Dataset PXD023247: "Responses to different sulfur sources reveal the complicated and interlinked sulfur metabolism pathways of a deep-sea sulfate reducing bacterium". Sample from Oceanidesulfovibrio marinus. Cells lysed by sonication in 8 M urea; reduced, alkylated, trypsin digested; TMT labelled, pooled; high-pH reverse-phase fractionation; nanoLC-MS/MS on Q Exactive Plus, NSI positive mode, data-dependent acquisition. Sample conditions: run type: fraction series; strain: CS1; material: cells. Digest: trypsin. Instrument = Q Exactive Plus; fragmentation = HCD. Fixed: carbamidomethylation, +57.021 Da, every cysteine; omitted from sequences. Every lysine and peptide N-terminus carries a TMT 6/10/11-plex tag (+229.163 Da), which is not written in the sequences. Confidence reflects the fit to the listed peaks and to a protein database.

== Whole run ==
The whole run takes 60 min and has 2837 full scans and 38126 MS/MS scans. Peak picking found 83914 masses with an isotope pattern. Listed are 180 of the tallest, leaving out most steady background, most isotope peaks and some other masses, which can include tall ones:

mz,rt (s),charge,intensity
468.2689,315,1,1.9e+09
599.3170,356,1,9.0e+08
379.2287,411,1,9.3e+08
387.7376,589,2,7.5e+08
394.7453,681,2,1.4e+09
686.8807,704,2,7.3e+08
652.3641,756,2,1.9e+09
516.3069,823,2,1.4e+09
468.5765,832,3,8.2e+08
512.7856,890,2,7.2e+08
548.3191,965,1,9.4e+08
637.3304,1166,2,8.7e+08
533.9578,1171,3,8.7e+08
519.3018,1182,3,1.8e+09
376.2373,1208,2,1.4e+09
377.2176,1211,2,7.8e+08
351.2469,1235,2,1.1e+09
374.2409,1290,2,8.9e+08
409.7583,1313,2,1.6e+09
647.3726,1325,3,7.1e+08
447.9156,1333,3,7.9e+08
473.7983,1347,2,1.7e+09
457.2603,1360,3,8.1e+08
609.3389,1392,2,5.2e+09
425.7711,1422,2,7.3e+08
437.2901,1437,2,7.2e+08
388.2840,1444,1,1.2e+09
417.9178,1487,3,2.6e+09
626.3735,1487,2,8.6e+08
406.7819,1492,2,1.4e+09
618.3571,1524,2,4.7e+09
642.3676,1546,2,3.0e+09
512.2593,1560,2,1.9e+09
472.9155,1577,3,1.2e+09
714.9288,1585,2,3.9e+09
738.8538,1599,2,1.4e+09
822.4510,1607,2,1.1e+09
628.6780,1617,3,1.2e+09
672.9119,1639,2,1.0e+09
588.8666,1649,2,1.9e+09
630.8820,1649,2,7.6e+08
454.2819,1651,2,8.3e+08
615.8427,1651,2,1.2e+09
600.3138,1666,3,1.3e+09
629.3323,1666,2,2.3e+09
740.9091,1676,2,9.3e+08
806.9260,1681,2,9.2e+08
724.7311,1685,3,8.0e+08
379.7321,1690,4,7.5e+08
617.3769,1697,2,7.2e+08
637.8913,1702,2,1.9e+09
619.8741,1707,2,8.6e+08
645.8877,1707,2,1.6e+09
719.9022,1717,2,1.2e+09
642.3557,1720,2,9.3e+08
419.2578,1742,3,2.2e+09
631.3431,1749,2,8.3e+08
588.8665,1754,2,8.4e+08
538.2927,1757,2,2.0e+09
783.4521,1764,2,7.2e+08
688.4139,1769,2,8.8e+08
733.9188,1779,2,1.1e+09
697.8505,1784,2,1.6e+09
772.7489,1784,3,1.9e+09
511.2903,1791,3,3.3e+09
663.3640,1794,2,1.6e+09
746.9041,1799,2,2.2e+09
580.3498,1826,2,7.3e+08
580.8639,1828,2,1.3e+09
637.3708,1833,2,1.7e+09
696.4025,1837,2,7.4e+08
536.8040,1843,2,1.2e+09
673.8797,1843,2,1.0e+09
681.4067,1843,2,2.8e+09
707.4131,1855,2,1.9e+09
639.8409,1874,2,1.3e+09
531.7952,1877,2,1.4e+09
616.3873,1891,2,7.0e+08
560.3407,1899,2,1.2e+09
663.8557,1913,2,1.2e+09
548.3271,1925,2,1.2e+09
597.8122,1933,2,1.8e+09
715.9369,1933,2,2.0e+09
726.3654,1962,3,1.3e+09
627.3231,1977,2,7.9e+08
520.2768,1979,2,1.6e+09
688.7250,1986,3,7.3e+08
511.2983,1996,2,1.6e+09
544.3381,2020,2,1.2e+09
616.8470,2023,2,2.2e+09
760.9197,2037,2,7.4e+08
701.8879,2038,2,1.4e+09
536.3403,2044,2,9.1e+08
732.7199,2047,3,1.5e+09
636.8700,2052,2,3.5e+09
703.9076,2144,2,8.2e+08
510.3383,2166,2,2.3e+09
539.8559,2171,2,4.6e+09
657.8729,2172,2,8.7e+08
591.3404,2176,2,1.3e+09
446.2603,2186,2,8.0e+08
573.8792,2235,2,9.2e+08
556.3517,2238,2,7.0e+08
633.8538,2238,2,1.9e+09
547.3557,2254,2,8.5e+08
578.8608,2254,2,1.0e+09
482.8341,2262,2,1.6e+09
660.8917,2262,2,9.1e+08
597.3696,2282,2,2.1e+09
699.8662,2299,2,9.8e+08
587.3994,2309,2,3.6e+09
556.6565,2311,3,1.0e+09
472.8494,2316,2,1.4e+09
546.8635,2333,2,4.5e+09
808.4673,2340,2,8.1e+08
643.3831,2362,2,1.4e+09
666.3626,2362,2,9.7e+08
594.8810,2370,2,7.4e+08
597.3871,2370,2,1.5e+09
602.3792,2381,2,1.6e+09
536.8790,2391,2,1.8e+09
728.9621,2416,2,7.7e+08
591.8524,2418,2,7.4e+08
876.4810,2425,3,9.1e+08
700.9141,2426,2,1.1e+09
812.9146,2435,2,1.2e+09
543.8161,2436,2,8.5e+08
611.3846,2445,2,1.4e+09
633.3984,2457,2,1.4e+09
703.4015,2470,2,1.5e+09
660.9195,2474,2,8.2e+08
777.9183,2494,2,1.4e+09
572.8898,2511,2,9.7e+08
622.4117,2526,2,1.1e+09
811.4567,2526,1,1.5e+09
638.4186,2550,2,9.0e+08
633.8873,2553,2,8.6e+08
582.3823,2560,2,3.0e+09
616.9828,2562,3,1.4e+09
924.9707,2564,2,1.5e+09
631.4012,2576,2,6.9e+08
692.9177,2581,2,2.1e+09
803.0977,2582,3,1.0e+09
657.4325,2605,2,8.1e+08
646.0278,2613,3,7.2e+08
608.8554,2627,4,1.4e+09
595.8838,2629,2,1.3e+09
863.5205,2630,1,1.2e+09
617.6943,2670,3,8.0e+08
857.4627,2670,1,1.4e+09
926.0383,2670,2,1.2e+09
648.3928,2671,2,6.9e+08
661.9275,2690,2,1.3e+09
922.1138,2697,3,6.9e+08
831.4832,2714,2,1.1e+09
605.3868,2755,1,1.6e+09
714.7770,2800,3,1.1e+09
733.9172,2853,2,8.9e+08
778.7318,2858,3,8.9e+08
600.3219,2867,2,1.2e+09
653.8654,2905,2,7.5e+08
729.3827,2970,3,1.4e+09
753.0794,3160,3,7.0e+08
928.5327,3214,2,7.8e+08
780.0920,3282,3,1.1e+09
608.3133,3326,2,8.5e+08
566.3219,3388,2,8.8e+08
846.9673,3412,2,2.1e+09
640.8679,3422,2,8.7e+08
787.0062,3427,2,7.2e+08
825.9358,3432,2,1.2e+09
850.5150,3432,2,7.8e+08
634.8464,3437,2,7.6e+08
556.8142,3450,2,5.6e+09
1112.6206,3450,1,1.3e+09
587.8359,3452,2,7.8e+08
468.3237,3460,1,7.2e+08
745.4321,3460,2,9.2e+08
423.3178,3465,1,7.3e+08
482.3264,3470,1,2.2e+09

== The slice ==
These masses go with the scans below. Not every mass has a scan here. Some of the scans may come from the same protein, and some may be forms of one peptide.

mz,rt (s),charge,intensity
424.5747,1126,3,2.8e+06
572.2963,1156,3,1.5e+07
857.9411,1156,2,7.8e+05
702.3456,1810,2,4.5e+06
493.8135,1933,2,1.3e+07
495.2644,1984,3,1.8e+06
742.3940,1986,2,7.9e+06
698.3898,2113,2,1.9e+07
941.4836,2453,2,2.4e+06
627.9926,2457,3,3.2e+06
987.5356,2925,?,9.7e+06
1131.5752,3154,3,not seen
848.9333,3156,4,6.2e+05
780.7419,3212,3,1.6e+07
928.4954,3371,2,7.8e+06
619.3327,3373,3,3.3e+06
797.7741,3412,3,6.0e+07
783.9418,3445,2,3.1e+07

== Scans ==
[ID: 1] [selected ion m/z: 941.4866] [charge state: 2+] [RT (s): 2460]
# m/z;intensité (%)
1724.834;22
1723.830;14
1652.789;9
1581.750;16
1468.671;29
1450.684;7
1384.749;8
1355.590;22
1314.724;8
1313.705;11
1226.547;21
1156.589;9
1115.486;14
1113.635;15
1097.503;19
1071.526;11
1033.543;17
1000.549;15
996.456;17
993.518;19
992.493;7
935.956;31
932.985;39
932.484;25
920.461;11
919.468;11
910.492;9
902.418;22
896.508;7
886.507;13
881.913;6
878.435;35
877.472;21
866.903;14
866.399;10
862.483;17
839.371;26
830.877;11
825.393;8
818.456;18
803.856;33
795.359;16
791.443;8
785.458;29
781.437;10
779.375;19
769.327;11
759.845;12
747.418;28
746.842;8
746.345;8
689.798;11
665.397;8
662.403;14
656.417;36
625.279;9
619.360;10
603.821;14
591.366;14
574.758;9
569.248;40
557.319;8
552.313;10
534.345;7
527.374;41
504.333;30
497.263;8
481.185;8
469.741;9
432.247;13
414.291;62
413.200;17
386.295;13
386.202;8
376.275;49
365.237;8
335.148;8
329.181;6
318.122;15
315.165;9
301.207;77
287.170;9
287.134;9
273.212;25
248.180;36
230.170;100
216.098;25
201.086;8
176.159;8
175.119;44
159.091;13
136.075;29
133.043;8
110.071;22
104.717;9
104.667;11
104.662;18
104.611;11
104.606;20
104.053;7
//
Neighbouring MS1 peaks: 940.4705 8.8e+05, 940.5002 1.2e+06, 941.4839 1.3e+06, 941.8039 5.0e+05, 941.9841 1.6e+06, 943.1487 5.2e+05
Peaks accounted for:
  175.119 y1 +R
  335.148 y2 +C
  569.248 y4 +AY
  769.327 y6 +AE
  996.456 y9 +GGI
  1097.503 y10 +T
  1226.547 y11 +E
  1355.590 y12 +E
  1468.671 y13 +L
  1581.750 y14 +L
  301.207 b1 +A
  414.291 b2 +L
  527.374 b3 +L
  656.417 b4 +E
  785.458 b5 +E
  886.507 b6 +T
  1000.549 b8 +GG
  1113.635 b9 +I
  1313.705 b11 +AE
  1384.749 b12 +A
  318.122 y2-NH3
  481.185 y3-NH3
  273.212 a1
  386.295 a2
  932.484 prec-H2O 2+
  216.098 internal-TGG
  329.181 internal-TGGI
  133.043 C(cam) immonium
  136.075 Y immonium
  230.170 tag ion
  932.985 prec-H2O 2+ M+1
Match: ALLEETGGIAEAYCR
Conf.: 99%
From: DNA 3'-5' helicase (DQK91_12975, A0A6P1ZIV5)

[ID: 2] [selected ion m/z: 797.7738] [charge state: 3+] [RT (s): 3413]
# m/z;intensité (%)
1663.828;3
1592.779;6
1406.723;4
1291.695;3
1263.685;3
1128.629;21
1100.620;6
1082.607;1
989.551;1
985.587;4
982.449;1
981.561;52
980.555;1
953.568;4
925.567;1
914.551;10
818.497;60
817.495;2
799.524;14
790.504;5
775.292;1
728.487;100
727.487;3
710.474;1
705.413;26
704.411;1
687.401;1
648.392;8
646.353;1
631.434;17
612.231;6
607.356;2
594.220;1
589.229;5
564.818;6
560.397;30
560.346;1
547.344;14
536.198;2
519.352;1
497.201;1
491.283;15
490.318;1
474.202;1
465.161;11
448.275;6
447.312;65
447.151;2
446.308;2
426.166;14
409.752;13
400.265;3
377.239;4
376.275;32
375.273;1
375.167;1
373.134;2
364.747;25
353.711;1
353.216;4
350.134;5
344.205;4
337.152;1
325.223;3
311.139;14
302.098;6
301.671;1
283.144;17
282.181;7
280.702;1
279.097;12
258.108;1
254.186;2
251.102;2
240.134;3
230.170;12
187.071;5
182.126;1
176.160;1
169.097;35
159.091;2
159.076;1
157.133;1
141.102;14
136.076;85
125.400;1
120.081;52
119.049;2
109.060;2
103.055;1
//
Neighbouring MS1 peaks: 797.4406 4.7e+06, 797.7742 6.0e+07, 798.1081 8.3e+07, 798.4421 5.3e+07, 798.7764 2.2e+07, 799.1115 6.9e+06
Peaks accounted for:
  376.275 y1 +K
  447.312 y2 +A
  560.397 y3 +I
  280.702 y3 2+
  631.434 y4 +A
  728.487 y5 +P
  364.747 y5 2+
  799.524 y6 +A
  400.265 y6 2+
  914.551 y7 +D
  985.587 y8 +A
  1100.620 y9 +D
  1263.685 y10 +Y
  377.239 b1 +F
  448.275 b2 +A
  547.344 b3 +V
  648.392 b4 +T
  705.413 b5 +G
  818.497 b6 +L
  981.561 b7 +Y
  1128.629 b8 +F
  1291.695 b9 +Y
  1406.723 b10 +D
  1592.779 b12 +AD
  1663.828 b13 +A
  1082.607 y9-H2O
  687.401 b5-H2O
  519.352 a3
  790.504 a6
  953.568 a7
  141.102 internal-AP-CO
  159.076 internal-TG
  169.097 internal-AP
  187.071 internal-DA
  240.134 internal-APA
  251.102 internal-YD-CO
  258.108 internal-ADA
  279.097 internal-YD
  282.181 internal-PAI
  283.144 internal-YF-CO
  302.098 internal-DAD
  311.139 internal-YF
  350.134 internal-YDA
  353.216 internal-APAI
  373.134 internal-DADA
  426.166 internal-FYD
  465.161 internal-YDAD
  474.202 internal-YFY
  497.201 internal-FYDA
  589.229 internal-YFYD
  120.081 F immonium
  136.076 Y immonium
  230.170 tag ion
Match: FAVTGLYFYDADAPAIAK
Conf.: 99%
From: Glucose-1-phosphate thymidylyltransferase (rfbA, A0A6P1ZM82)

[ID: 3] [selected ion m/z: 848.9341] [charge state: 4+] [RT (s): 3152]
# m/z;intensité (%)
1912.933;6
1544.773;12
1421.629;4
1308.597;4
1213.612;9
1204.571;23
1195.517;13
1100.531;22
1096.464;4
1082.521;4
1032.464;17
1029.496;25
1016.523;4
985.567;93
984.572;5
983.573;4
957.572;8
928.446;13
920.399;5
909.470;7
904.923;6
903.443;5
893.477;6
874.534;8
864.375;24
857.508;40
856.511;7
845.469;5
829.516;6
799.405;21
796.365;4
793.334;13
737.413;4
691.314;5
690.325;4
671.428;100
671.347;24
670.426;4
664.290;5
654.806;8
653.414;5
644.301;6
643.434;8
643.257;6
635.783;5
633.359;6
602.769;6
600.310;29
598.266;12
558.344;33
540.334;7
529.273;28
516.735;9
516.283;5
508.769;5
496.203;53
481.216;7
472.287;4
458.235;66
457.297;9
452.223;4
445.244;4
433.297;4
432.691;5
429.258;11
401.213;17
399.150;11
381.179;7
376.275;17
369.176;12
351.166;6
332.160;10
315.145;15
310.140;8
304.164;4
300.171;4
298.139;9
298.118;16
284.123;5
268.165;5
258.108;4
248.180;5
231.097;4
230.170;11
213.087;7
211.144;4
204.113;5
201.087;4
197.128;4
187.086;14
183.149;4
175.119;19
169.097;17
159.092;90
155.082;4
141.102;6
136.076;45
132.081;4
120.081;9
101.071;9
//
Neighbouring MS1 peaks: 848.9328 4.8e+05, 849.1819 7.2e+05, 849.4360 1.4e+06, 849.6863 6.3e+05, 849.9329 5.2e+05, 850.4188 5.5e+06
Peaks accounted for:
  175.119 y1 +R
  304.164 y2 +E
  401.213 y3 +P
  458.235 y4 +G
  529.273 y5 +A
  600.310 y6 +A
  671.347 y7 +A
  799.405 y8 +Q
  928.446 y9 +E
  1029.496 y10 +T
  1100.531 y11 +A
  1213.612 y12 +L
  1544.773 y15 +PAY
  1912.933 y19
  1204.571 y24 2+
  457.297 b3 +GGL
  558.344 b4 +T
  671.428 b5 +L
  857.508 b6 +W
  985.567 b7 +Q
  1082.521 y11-H2O
  540.334 b4-H2O
  653.414 b5-H2O
  643.434 a5
  829.516 a6
  957.572 a7
  141.102 internal-PA-CO
  155.082 internal-GP
  169.097 internal-PA
  201.087 internal-AE
  213.087 internal-PD
  231.097 internal-TE
  258.108 internal-EQ
  284.123 internal-PDA
  298.139 internal-PAE
  300.171 internal-LW
  310.140 internal-PPD
  315.145 internal-WQ
  332.160 internal-PAY
  369.176 internal-PAEA
  381.179 internal-PPDA
  399.150 internal-PDAD
  445.244 internal-PAYL
  496.203 internal-PPDAD
  516.283 internal-PAYLA
  101.071 Q immonium
  136.076 Y immonium
  159.092 W immonium
  230.170 tag ion
Match: GGLTLWQPPDADPAEAPAYLATEQAAAGPER
Conf.: 99%
From: DNA 3'-5' helicase (DQK91_12975, A0A6P1ZIV5)

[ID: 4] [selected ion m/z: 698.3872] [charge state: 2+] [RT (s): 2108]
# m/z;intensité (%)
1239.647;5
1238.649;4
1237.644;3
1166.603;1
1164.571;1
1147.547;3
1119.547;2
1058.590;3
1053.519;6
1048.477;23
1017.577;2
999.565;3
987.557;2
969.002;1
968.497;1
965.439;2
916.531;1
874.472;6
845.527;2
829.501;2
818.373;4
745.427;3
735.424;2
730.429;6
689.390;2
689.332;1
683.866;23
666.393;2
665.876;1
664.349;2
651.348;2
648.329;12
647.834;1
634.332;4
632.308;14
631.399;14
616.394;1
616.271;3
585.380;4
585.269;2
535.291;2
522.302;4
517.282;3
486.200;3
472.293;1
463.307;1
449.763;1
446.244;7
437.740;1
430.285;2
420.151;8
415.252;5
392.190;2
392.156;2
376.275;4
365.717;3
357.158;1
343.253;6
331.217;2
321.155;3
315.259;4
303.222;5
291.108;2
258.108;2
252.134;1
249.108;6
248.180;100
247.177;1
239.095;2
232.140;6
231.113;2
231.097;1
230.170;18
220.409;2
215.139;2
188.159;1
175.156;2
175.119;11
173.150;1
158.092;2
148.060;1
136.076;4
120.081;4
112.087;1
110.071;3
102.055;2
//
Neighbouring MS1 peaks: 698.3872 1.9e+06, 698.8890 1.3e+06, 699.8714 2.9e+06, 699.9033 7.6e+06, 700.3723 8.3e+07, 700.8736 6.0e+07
Peaks accounted for:
  175.119 y1 +R
  522.302 y4 +IAY
  651.348 y5 +E
  1053.519 y9
  343.253 b1 +I
  430.285 b2 +S
  745.427 b5 +SVE
  874.472 b6 +E
  987.557 b7 +I
  1058.590 b8 +A
  158.092 y1-NH3
  321.155 y2-NH3
  392.190 y3-NH3
  315.259 a1
  102.055 E immonium
  112.087 R-NH3 immonium
  136.076 Y immonium
  230.170 tag ion
Match: ISSVEEIAYR
Conf.: 99%
From: Glucose-1-phosphate thymidylyltransferase (rfbA, A0A6P1ZM82)

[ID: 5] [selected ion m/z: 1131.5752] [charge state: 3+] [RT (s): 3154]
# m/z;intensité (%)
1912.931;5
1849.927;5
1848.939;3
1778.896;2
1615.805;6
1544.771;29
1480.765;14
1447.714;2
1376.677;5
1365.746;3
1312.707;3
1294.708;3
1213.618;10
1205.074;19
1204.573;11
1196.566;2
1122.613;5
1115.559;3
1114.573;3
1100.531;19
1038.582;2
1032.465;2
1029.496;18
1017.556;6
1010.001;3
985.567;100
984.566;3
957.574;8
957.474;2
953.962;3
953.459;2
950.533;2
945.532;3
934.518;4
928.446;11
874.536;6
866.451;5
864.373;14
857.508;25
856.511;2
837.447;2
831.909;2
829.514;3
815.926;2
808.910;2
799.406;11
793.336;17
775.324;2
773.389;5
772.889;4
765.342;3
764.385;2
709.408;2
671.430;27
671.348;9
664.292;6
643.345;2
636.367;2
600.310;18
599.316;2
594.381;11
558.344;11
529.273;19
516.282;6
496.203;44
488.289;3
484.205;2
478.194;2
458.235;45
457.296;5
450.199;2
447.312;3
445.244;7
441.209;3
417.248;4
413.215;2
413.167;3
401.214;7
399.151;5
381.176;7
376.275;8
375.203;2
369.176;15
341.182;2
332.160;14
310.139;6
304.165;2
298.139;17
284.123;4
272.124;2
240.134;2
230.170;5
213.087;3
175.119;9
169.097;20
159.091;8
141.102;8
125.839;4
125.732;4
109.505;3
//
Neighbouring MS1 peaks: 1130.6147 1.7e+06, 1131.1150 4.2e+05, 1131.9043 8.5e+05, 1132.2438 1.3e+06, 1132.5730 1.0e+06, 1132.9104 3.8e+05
Same neutral mass as scan 3, in a different charge state and at about the same time. Recurring here: that scan's y8, y9, y10, y11, y12, y15, y19 and y24 2+.
Peaks accounted for:
  175.119 y1 +R
  304.165 y2 +E
  401.214 y3 +P
  458.235 y4 +G
  529.273 y5 +A
  600.310 y6 +A
  671.348 y7 +A
  799.406 y8 +Q
  928.446 y9 +E
  1029.496 y10 +T
  1100.531 y11 +A
  1213.618 y12 +L
  1376.677 y13 +Y
  1447.714 y14 +A
  1544.771 y15 +P
  772.889 y15 2+
  1615.805 y16 +A
  1912.931 y19 +PAE
  1204.573 y24 2+
  457.296 b3 +GGL
  558.344 b4 +T
  671.430 b5 +L
  857.508 b6 +W
  985.567 b7 +Q
  1294.708 b10 +PPD
  1365.746 b11 +A
  1480.765 b12 +D
  1848.939 b16
  441.209 y4-NH3
  829.514 a6
  957.574 a7
  141.102 internal-PA-CO
  169.097 internal-PA
  213.087 internal-PD
  240.134 internal-APA
  272.124 internal-AEA
  284.123 internal-PDA
  298.139 internal-PAE
  310.139 internal-PPD
  332.160 internal-PAY
  369.176 internal-PAEA
  381.176 internal-PPDA
  399.151 internal-PDAD
  413.167 internal-DPAE
  445.244 internal-PAYL
  496.203 internal-PPDAD
  516.282 internal-PAYLA
  159.091 W immonium
  230.170 tag ion
  773.389 y15 2+ M+1
  1205.074 y24 2+ M+1
  1849.927 b16 M+1
Match: GGLTLWQPPDADPAEAPAYLATEQAAAGPER
Conf.: 99%
From: DNA 3'-5' helicase (DQK91_12975, A0A6P1ZIV5)

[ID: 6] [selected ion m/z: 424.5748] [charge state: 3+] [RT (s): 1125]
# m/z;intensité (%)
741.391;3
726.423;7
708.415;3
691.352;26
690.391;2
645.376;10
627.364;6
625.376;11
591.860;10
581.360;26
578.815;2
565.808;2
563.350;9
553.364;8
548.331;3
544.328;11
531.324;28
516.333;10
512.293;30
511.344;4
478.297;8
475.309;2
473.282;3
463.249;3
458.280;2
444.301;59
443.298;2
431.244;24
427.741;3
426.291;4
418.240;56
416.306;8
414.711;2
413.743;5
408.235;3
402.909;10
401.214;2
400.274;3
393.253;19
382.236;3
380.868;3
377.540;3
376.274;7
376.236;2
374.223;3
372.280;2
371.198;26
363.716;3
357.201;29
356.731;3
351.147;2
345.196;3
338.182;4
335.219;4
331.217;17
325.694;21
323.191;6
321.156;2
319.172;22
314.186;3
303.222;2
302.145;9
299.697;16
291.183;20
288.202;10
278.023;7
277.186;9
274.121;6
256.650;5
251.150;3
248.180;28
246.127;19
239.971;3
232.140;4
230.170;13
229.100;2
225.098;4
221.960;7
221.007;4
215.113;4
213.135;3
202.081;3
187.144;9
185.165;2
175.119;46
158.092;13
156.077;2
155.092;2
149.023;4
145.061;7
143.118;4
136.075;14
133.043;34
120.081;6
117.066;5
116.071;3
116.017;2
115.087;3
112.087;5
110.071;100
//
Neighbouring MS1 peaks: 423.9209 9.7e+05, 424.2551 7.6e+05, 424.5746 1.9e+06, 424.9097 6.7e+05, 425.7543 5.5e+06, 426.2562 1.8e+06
Peaks accounted for:
  175.119 y1 +R
  232.140 y2 +G
  319.172 y3 +S
  418.240 y4 +V
  531.324 y5 +I
  691.352 y6 +C
  414.711 y7 2+ +H
  331.217 b1 +T
  444.301 b2 +L
  581.360 b3 +H
  291.183 b3 2+
  741.391 b4 +C
  371.198 b4 2+
  427.741 b5 2+ +I
  158.092 y1-NH3
  215.113 y2-NH3
  302.145 y3-NH3
  401.214 y4-NH3
  426.291 b2-H2O
  563.350 b3-H2O
  303.222 a1
  416.306 a2
  553.364 a3
  117.066 internal-SG-CO
  145.061 internal-SG
  246.127 internal-CI-CO
  251.150 internal-LH
  274.121 internal-CI
  110.071 H immonium
  112.087 R-NH3 immonium
  133.043 C(cam) immonium
  230.170 tag ion
Match: TLHCIVSGR
Conf.: 99%
From: Acylphosphatase (E8L03_06675, A0ABX6NDF7)
Probable co-eluting peptide: SGGITISHLR (3+, m/z 423.92): y2 288.202, b2 374.223, b3 431.244, y4 512.293, b4 544.328, y5 625.376, b5 645.376, y6 726.423

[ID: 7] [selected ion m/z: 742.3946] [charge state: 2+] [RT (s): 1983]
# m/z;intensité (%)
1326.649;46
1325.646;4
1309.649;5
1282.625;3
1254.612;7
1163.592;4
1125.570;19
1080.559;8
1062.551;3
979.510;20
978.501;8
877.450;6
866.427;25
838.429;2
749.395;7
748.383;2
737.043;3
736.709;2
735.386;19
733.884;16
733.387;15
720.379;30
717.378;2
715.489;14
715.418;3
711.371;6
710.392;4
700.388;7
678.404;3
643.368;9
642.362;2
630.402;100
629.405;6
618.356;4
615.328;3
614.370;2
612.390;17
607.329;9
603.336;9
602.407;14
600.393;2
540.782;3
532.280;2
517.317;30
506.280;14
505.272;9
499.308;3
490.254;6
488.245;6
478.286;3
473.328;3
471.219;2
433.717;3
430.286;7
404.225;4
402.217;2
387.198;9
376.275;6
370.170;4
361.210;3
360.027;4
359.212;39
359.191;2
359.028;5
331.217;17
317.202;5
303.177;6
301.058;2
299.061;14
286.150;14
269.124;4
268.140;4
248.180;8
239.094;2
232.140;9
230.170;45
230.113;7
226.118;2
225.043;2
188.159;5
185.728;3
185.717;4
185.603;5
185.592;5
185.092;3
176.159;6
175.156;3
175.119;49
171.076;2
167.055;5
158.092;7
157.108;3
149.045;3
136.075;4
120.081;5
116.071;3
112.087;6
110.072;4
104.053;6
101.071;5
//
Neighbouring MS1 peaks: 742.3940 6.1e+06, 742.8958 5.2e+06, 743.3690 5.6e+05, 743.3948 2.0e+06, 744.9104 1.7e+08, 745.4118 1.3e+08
Peaks accounted for:
  175.119 y1 +R
  303.177 y2 +Q
  404.225 y3 +T
  505.272 y4 +T
  618.356 y5 +I
  749.395 y6 +M
  877.450 y7 +Q
  978.501 y8 +T
  1125.570 y9 +F
  359.212 b1 +E
  506.280 b2 +F
  607.329 b3 +T
  735.386 b4 +Q
  866.427 b5 +M
  979.510 b6 +I
  1080.559 b7 +T
  157.108 y1-H2O
  158.092 y1-NH3
  286.150 y2-NH3
  387.198 y3-NH3
  488.245 y4-NH3
  717.378 b4-H2O
  1062.551 b7-H2O
  1163.592 b8-H2O
  331.217 a1
  478.286 a2
  838.429 a5
  733.387 prec-H2O 2+
  733.884 prec-NH3 2+
  101.071 Q immonium
  104.053 M immonium
  112.087 R-NH3 immonium
  120.081 F immonium
  230.170 tag ion
Match: EFTQMITTQR
Conf.: 99%
From: Flagellar hook protein FlgE (E8L03_18075, A0ABX6NLX4)

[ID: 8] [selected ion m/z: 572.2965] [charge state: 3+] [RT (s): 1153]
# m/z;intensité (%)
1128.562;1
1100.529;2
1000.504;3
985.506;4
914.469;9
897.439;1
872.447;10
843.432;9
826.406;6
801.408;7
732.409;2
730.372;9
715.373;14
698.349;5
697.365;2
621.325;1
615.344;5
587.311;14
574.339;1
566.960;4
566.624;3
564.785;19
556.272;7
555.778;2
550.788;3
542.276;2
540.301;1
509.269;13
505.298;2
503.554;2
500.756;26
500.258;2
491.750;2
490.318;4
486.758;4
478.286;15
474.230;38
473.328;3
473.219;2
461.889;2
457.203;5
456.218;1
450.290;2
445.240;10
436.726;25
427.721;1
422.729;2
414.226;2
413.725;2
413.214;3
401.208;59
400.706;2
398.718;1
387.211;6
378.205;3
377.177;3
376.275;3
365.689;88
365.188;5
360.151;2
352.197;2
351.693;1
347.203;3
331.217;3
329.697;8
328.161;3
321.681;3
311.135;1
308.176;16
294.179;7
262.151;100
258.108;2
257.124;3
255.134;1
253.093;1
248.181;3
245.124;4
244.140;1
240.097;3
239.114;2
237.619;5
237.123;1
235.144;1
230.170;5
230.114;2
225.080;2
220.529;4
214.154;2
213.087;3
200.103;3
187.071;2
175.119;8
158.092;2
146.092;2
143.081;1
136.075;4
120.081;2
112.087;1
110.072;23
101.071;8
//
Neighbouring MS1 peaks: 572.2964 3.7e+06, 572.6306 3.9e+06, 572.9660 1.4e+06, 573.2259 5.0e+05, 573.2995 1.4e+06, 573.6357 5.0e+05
Peaks accounted for:
  175.119 y1 +R
  262.151 y2 +S
  377.177 y3 +D
  474.230 y4 +P
  237.619 y4 2+
  587.311 y5 +I
  715.373 y6 +Q
  843.432 y7 +Q
  914.469 y8 +A
  985.506 y9 +A
  1100.529 y10 +D
  331.217 b1 +T
  478.286 b2 +F
  615.344 b3 +H
  308.176 b3 2+
  730.372 b4 +D
  365.689 b4 2+
  801.408 b5 +A
  401.208 b5 2+
  872.447 b6 +A
  436.726 b6 2+
  1000.504 b7 +Q
  500.756 b7 2+
  1128.562 b8 +Q
  564.785 b8 2+
  621.325 b9 2+ +I
  158.092 y1-NH3
  244.140 y2-H2O
  245.124 y2-NH3
  360.151 y3-NH3
  456.218 y4-H2O
  457.203 y4-NH3
  697.365 y6-H2O
  698.349 y6-NH3
  826.406 y7-NH3
  413.214 y7-H2O 2+
  897.439 y8-NH3
  427.721 b6-H2O 2+
  491.750 b7-H2O 2+
  555.778 b8-H2O 2+
  556.272 b8-NH3 2+
  450.290 a2
  566.624 prec-NH3 3+
  143.081 internal-AA
  187.071 internal-DA
  200.103 internal-AQ
  213.087 internal-PD
  253.093 internal-HD
  257.124 internal-QQ
  258.108 internal-DAA
  328.161 internal-AQQ
  101.071 Q immonium
  110.072 H immonium
  112.087 R-NH3 immonium
  120.081 F immonium
  230.170 tag ion
  566.960 prec-NH3 3+ M+1
Match: TFHDAAQQIPDSR
Conf.: 99%
From: DNA 3'-5' helicase (DQK91_12975, A0A6P1ZIV5)

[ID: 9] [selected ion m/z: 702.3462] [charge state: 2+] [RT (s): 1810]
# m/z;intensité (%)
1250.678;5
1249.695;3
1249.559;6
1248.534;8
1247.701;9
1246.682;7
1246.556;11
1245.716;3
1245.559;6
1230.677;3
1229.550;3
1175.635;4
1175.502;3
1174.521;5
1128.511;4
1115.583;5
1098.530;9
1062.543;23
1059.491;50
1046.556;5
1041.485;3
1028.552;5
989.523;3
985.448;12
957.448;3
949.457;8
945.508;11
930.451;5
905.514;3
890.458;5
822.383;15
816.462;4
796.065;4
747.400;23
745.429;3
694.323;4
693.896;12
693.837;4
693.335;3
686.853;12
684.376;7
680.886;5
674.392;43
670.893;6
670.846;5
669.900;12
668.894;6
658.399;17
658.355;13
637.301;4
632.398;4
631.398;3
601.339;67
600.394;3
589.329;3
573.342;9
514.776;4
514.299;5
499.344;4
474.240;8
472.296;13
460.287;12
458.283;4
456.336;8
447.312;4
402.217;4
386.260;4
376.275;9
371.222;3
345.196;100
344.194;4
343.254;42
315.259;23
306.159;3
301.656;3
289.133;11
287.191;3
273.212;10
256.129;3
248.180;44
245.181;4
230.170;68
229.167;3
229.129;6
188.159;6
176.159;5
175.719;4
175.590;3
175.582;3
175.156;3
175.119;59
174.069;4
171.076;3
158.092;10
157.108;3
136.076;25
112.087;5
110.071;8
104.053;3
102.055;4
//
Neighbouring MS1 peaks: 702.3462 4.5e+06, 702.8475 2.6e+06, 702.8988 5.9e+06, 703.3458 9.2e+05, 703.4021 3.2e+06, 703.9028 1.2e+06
Peaks accounted for:
  175.119 y1 +R
  306.159 y2 +M
  930.451 y7
  1059.491 y8 +E
  345.196 b1 +N[Deamidated]
  474.240 b2 +E
  637.301 b3 +Y
  694.323 b4 +G
  822.383 b5 +Q
  985.448 b6 +Y
  1098.530 b7 +L
  157.108 y1-H2O
  158.092 y1-NH3
  289.133 y2-NH3
  402.217 y3-NH3
  1041.485 y8-H2O
  957.448 a6
  693.335 prec-H2O 2+
  693.837 prec-NH3 2+
  102.055 E immonium
  104.053 M immonium
  112.087 R-NH3 immonium
  136.076 Y immonium
  230.170 tag ion
Match: N[Deamidated]EYGQYLMR
Conf.: 99%
From: Glucose-1-phosphate thymidylyltransferase (rfbA, A0A6P1ZM82)

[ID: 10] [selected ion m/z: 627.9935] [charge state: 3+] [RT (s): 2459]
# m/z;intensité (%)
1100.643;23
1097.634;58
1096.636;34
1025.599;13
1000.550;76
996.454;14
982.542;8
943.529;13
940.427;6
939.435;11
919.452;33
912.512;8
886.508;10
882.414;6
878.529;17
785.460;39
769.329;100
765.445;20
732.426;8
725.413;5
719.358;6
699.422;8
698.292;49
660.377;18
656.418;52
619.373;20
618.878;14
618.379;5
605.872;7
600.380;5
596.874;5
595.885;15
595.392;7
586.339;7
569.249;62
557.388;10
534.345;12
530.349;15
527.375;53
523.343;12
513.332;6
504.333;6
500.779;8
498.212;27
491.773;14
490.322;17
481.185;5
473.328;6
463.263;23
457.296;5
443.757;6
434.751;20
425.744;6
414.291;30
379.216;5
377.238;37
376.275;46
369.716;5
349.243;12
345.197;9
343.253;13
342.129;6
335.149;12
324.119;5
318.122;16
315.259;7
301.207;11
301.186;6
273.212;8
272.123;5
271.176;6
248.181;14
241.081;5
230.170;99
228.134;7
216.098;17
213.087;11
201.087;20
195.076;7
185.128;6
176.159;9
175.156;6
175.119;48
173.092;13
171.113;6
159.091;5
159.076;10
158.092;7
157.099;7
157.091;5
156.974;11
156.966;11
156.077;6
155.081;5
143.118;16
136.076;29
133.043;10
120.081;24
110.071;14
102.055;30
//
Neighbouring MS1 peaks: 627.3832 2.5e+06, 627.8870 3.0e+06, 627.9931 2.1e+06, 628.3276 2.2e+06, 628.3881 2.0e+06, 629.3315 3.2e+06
Same neutral mass as scan 1, in a different charge state and at about the same time. Recurring here: that scan's b5, b6, b8, y1, y2, y4, y6 and y9.
Peaks accounted for:
  175.119 y1 +R
  335.149 y2 +C
  498.212 y3 +Y
  569.249 y4 +A
  698.292 y5 +E
  769.329 y6 +A
  882.414 y7 +I
  939.435 y8 +G
  996.454 y9 +G
  301.207 b1 +A
  414.291 b2 +L
  527.375 b3 +L
  656.418 b4 +E
  785.460 b5 +E
  886.508 b6 +T
  943.529 b7 +G
  1000.550 b8 +G
  158.092 y1-NH3
  318.122 y2-NH3
  481.185 y3-NH3
  982.542 b8-H2O
  273.212 a1
  216.098 internal-TGG
  228.134 internal-GGI
  272.123 internal-AEA
  102.055 E immonium
  133.043 C(cam) immonium
  136.076 Y immonium
  230.170 tag ion
Match: ALLEETGGIAEAYCR
Conf.: 99%
From: DNA 3'-5' helicase (DQK91_12975, A0A6P1ZIV5)

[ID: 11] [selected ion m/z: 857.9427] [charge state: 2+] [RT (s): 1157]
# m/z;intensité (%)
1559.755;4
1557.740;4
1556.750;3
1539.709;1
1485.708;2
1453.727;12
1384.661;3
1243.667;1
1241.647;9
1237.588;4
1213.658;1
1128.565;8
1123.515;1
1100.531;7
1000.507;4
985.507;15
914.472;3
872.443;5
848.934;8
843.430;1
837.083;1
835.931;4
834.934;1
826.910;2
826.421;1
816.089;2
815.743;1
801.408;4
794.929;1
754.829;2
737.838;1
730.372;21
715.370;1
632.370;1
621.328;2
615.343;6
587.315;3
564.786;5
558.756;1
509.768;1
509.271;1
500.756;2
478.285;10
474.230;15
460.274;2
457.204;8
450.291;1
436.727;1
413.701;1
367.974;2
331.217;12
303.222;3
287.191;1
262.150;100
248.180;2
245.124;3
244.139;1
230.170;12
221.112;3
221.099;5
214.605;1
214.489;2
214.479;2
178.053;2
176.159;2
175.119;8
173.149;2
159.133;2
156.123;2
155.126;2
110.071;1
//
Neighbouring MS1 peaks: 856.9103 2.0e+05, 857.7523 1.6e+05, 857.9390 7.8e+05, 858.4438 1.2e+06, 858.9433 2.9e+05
Same neutral mass as scan 8, in a different charge state and at about the same time. The peaks in common include scan 8's y2, y4, y5, y6, y7, y8, y9 and y10.
Peaks accounted for:
  175.119 y1 +R
  262.150 y2 +S
  474.230 y4 +PD
  587.315 y5 +I
  715.370 y6 +Q
  843.430 y7 +Q
  914.472 y8 +A
  985.507 y9 +A
  1100.531 y10 +D
  1237.588 y11 +H
  1384.661 y12 +F
  331.217 b1 +T
  478.285 b2 +F
  615.343 b3 +H
  730.372 b4 +D
  801.408 b5 +A
  872.443 b6 +A
  436.727 b6 2+
  1000.507 b7 +Q
  500.756 b7 2+
  1128.565 b8 +Q
  564.786 b8 2+
  1241.647 b9 +I
  621.328 b9 2+
  1453.727 b11 +PD
  244.139 y2-H2O
  245.124 y2-NH3
  457.204 y4-NH3
  460.274 b2-H2O
  303.222 a1
  450.291 a2
  1213.658 a9
  848.934 prec-H2O 2+
  110.071 H immonium
  230.170 tag ion
Match: TFHDAAQQIPDSR
Conf.: 99%
From: DNA 3'-5' helicase (DQK91_12975, A0A6P1ZIV5)

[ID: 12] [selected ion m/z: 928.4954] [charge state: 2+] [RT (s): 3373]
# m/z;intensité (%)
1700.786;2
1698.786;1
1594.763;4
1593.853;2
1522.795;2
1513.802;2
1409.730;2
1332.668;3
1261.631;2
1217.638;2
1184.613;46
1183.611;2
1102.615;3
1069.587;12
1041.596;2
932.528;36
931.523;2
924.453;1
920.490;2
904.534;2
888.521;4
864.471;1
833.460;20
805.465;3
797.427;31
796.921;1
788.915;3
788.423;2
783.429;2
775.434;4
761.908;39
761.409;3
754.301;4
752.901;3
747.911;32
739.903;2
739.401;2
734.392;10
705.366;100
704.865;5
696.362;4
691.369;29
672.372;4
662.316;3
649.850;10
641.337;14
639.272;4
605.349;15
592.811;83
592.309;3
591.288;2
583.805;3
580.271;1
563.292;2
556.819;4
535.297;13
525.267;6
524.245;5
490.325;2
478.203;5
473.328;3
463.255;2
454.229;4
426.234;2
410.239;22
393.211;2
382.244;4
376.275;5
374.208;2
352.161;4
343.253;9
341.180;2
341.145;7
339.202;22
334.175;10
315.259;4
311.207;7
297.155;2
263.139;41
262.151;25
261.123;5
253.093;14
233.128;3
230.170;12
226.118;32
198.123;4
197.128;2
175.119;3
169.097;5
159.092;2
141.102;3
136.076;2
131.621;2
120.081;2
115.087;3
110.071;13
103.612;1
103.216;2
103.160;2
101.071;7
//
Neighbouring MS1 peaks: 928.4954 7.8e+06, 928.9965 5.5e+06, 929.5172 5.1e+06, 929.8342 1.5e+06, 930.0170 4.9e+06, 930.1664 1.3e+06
Peaks accounted for:
  263.139 y2 +PF
  334.175 y3 +A
  672.372 y6 +PQI
  924.453 y8 +HD
  343.253 b1 +L
  490.325 b2 +F
  605.349 b3 +D
  734.392 b4 +E
  833.460 b5 +V
  932.528 b6 +V
  1069.587 b7 +H
  535.297 b7 2+
  1184.613 b8 +D
  592.811 b8 2+
  641.337 b9 2+ +P
  1409.730 b10 +Q
  705.366 b10 2+
  1522.795 b11 +I
  761.908 b11 2+
  1593.853 b12 +A
  797.427 b12 2+
  583.805 b8-H2O 2+
  696.362 b10-H2O 2+
  752.901 b11-H2O 2+
  788.423 b12-H2O 2+
  788.915 b12-NH3 2+
  315.259 a1
  805.465 a5
  904.534 a6
  1041.596 a7
  141.102 internal-AP-CO
  169.097 internal-AP
  198.123 internal-PQ-CO
  226.118 internal-PQ
  253.093 internal-HD
  339.202 internal-PQI
  341.145 internal-DPQ
  352.161 internal-VHD
  410.239 internal-PQIA
  454.229 internal-DPQI
  478.203 internal-HDPQ
  101.071 Q immonium
  110.071 H immonium
  120.081 F immonium
  230.170 tag ion
Match: LFDEVVHDPQIAPF
Conf.: 99%
From: DNA 3'-5' helicase (DQK91_12975, A0A6P1ZIV5)

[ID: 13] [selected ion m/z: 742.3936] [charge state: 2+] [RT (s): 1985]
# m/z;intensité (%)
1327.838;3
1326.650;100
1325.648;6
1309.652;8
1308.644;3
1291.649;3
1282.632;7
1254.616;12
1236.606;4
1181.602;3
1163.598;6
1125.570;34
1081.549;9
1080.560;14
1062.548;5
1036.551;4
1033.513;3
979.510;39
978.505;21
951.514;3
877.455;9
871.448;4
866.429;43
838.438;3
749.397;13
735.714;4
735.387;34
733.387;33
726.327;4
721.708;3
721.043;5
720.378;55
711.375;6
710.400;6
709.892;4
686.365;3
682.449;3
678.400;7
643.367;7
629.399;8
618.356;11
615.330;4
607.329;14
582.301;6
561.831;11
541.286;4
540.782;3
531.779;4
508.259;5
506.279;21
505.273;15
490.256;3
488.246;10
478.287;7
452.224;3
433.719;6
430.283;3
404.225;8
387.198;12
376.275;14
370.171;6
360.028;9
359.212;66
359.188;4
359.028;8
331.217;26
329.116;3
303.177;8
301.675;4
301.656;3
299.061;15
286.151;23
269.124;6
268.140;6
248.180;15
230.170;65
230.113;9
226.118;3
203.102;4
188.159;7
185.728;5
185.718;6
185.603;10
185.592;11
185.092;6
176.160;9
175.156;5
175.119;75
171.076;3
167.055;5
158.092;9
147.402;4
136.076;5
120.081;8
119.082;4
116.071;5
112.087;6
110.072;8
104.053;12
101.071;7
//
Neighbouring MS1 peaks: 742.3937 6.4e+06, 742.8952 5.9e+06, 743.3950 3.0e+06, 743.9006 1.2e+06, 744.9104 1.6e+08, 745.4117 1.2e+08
The same precursor as scan 7 and at about the same time. The peaks in common include scan 7's y2, y3, y4, y5, y6, y7, y8 and y9.
Peaks accounted for:
  175.119 y1 +R
  303.177 y2 +Q
  404.225 y3 +T
  505.273 y4 +T
  618.356 y5 +I
  749.397 y6 +M
  877.455 y7 +Q
  978.505 y8 +T
  1125.570 y9 +F
  359.212 b1 +E
  506.279 b2 +F
  607.329 b3 +T
  735.387 b4 +Q
  866.429 b5 +M
  979.510 b6 +I
  1080.560 b7 +T
  1181.602 b8 +T
  158.092 y1-NH3
  286.151 y2-NH3
  387.198 y3-NH3
  488.246 y4-NH3
  1062.548 b7-H2O
  1163.598 b8-H2O
  1291.649 b9-H2O
  331.217 a1
  478.287 a2
  838.438 a5
  951.514 a6
  733.387 prec-H2O 2+
  185.092 internal-TT-H2O
  203.102 internal-TT
  230.113 internal-TQ
  101.071 Q immonium
  104.053 M immonium
  112.087 R-NH3 immonium
  120.081 F immonium
  230.170 tag ion
Match: EFTQMITTQR
Conf.: 99%
From: Flagellar hook protein FlgE (E8L03_18075, A0ABX6NLX4)

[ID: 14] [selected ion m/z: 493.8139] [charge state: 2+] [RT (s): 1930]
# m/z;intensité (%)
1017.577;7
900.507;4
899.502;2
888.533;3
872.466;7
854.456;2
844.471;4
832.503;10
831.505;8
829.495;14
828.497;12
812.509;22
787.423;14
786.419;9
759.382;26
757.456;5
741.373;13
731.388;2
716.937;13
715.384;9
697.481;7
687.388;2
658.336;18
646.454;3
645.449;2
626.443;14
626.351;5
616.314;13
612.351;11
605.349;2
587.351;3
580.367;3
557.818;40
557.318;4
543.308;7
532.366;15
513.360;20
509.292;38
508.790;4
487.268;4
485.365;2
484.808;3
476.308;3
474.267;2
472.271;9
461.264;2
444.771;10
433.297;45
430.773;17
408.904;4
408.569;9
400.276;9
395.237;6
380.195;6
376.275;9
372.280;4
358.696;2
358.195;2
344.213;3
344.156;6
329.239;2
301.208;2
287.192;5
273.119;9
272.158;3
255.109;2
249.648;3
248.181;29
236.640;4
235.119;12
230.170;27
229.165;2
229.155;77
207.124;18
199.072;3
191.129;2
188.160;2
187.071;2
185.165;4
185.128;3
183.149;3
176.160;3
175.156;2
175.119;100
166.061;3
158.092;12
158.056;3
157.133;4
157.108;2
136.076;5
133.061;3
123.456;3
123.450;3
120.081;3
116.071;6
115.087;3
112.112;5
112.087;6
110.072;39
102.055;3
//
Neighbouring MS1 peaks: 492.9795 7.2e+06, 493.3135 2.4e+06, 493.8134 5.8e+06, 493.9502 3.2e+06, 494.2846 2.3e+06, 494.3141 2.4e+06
Peaks accounted for:
  175.119 y1 +R
  474.267 y4 +LAD
  587.351 y5 +L
  287.192 b1 +G
  400.276 b2 +L
  513.360 b3 +L
  626.443 b4 +L
  697.481 b5 +A
  812.509 b6 +D
  157.108 y1-H2O
  158.092 y1-NH3
  273.119 y2-NH3
  344.156 y3-NH3
  372.280 a2
  485.365 a3
  484.808 prec-H2O 2+
  112.087 R-NH3 immonium
  230.170 tag ion
Match: GLLLADR
Conf.: 99%
From: DNA 3'-5' helicase (DQK91_12975, A0A6P1ZIV5)

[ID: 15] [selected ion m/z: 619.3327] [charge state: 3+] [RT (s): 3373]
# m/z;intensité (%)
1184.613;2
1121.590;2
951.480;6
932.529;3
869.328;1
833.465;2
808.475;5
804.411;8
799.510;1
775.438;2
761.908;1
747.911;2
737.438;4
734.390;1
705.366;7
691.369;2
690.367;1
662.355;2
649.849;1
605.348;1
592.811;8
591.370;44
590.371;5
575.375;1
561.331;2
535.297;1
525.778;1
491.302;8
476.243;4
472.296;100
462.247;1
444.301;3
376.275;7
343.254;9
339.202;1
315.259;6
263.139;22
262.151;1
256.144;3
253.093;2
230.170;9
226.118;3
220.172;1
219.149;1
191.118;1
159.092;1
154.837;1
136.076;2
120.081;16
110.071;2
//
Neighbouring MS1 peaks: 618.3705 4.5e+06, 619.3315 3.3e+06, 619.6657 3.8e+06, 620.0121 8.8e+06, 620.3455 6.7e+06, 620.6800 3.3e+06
Same neutral mass as scan 12, in a different charge state and at about the same time. The peaks in common include scan 12's b5, b6, b7 2+, b8, b8 2+, b10 2+, b11 2+ and y2.
Peaks accounted for:
  263.139 y2 +PF
  343.254 b1 +L
  605.348 b3 +FD
  734.390 b4 +E
  833.465 b5 +V
  932.529 b6 +V
  535.297 b7 2+ +H
  1184.613 b8 +D
  592.811 b8 2+
  705.366 b10 2+ +PQ
  761.908 b11 2+ +I
  315.259 a1
  339.202 internal-PQI
  110.071 H immonium
  120.081 F immonium
  230.170 tag ion
Match: LFDEVVHDPQIAPF
Conf.: 99%
From: DNA 3'-5' helicase (DQK91_12975, A0A6P1ZIV5)

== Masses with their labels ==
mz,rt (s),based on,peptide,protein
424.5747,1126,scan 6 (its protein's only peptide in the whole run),TLHCIVSGR,Acylphosphatase (A0ABX6NDF7) (rests on one peptide)
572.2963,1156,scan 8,TFHDAAQQIPDSR,DNA 3'-5' helicase (A0A6P1ZIV5)
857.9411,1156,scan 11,TFHDAAQQIPDSR,DNA 3'-5' helicase (A0A6P1ZIV5)
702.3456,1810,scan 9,N[Deamidated]EYGQYLMR,rfbA
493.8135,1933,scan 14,GLLLADR,DNA 3'-5' helicase (A0A6P1ZIV5)
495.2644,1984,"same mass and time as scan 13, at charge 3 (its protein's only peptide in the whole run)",EFTQMITTQR,Flagellar hook protein FlgE (A0ABX6NLX4) (rests on one peptide)
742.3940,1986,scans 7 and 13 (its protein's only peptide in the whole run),EFTQMITTQR,Flagellar hook protein FlgE (A0ABX6NLX4) (rests on one peptide)
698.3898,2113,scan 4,ISSVEEIAYR,rfbA
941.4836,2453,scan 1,ALLEETGGIAEAYCR,DNA 3'-5' helicase (A0A6P1ZIV5)
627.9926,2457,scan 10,ALLEETGGIAEAYCR,DNA 3'-5' helicase (A0A6P1ZIV5)
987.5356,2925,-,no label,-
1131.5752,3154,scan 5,GGLTLWQPPDADPAEAPAYLATEQAAAGPER,DNA 3'-5' helicase (A0A6P1ZIV5)
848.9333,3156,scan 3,GGLTLWQPPDADPAEAPAYLATEQAAAGPER,DNA 3'-5' helicase (A0A6P1ZIV5)
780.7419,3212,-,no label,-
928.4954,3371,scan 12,LFDEVVHDPQIAPF,DNA 3'-5' helicase (A0A6P1ZIV5)
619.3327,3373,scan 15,LFDEVVHDPQIAPF,DNA 3'-5' helicase (A0A6P1ZIV5)
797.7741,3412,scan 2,FAVTGLYFYDADAPAIAK,rfbA
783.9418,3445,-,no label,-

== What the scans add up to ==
- Scans 1, 3, 5, 8, 10, 11, 12, 14 and 15: 5 peptides of DNA 3'-5' helicase (DQK91_12975, A0A6P1ZIV5). These scans cover residues 339-345, 352-366, 424-437, 499-511 and 773-803 of its 1079 residues.
- Scans 2, 4 and 9: 3 peptides of Glucose-1-phosphate thymidylyltransferase (rfbA, A0A6P1ZM82). These scans cover residues 168-185, 248-257 and 276-284 of its 295 residues.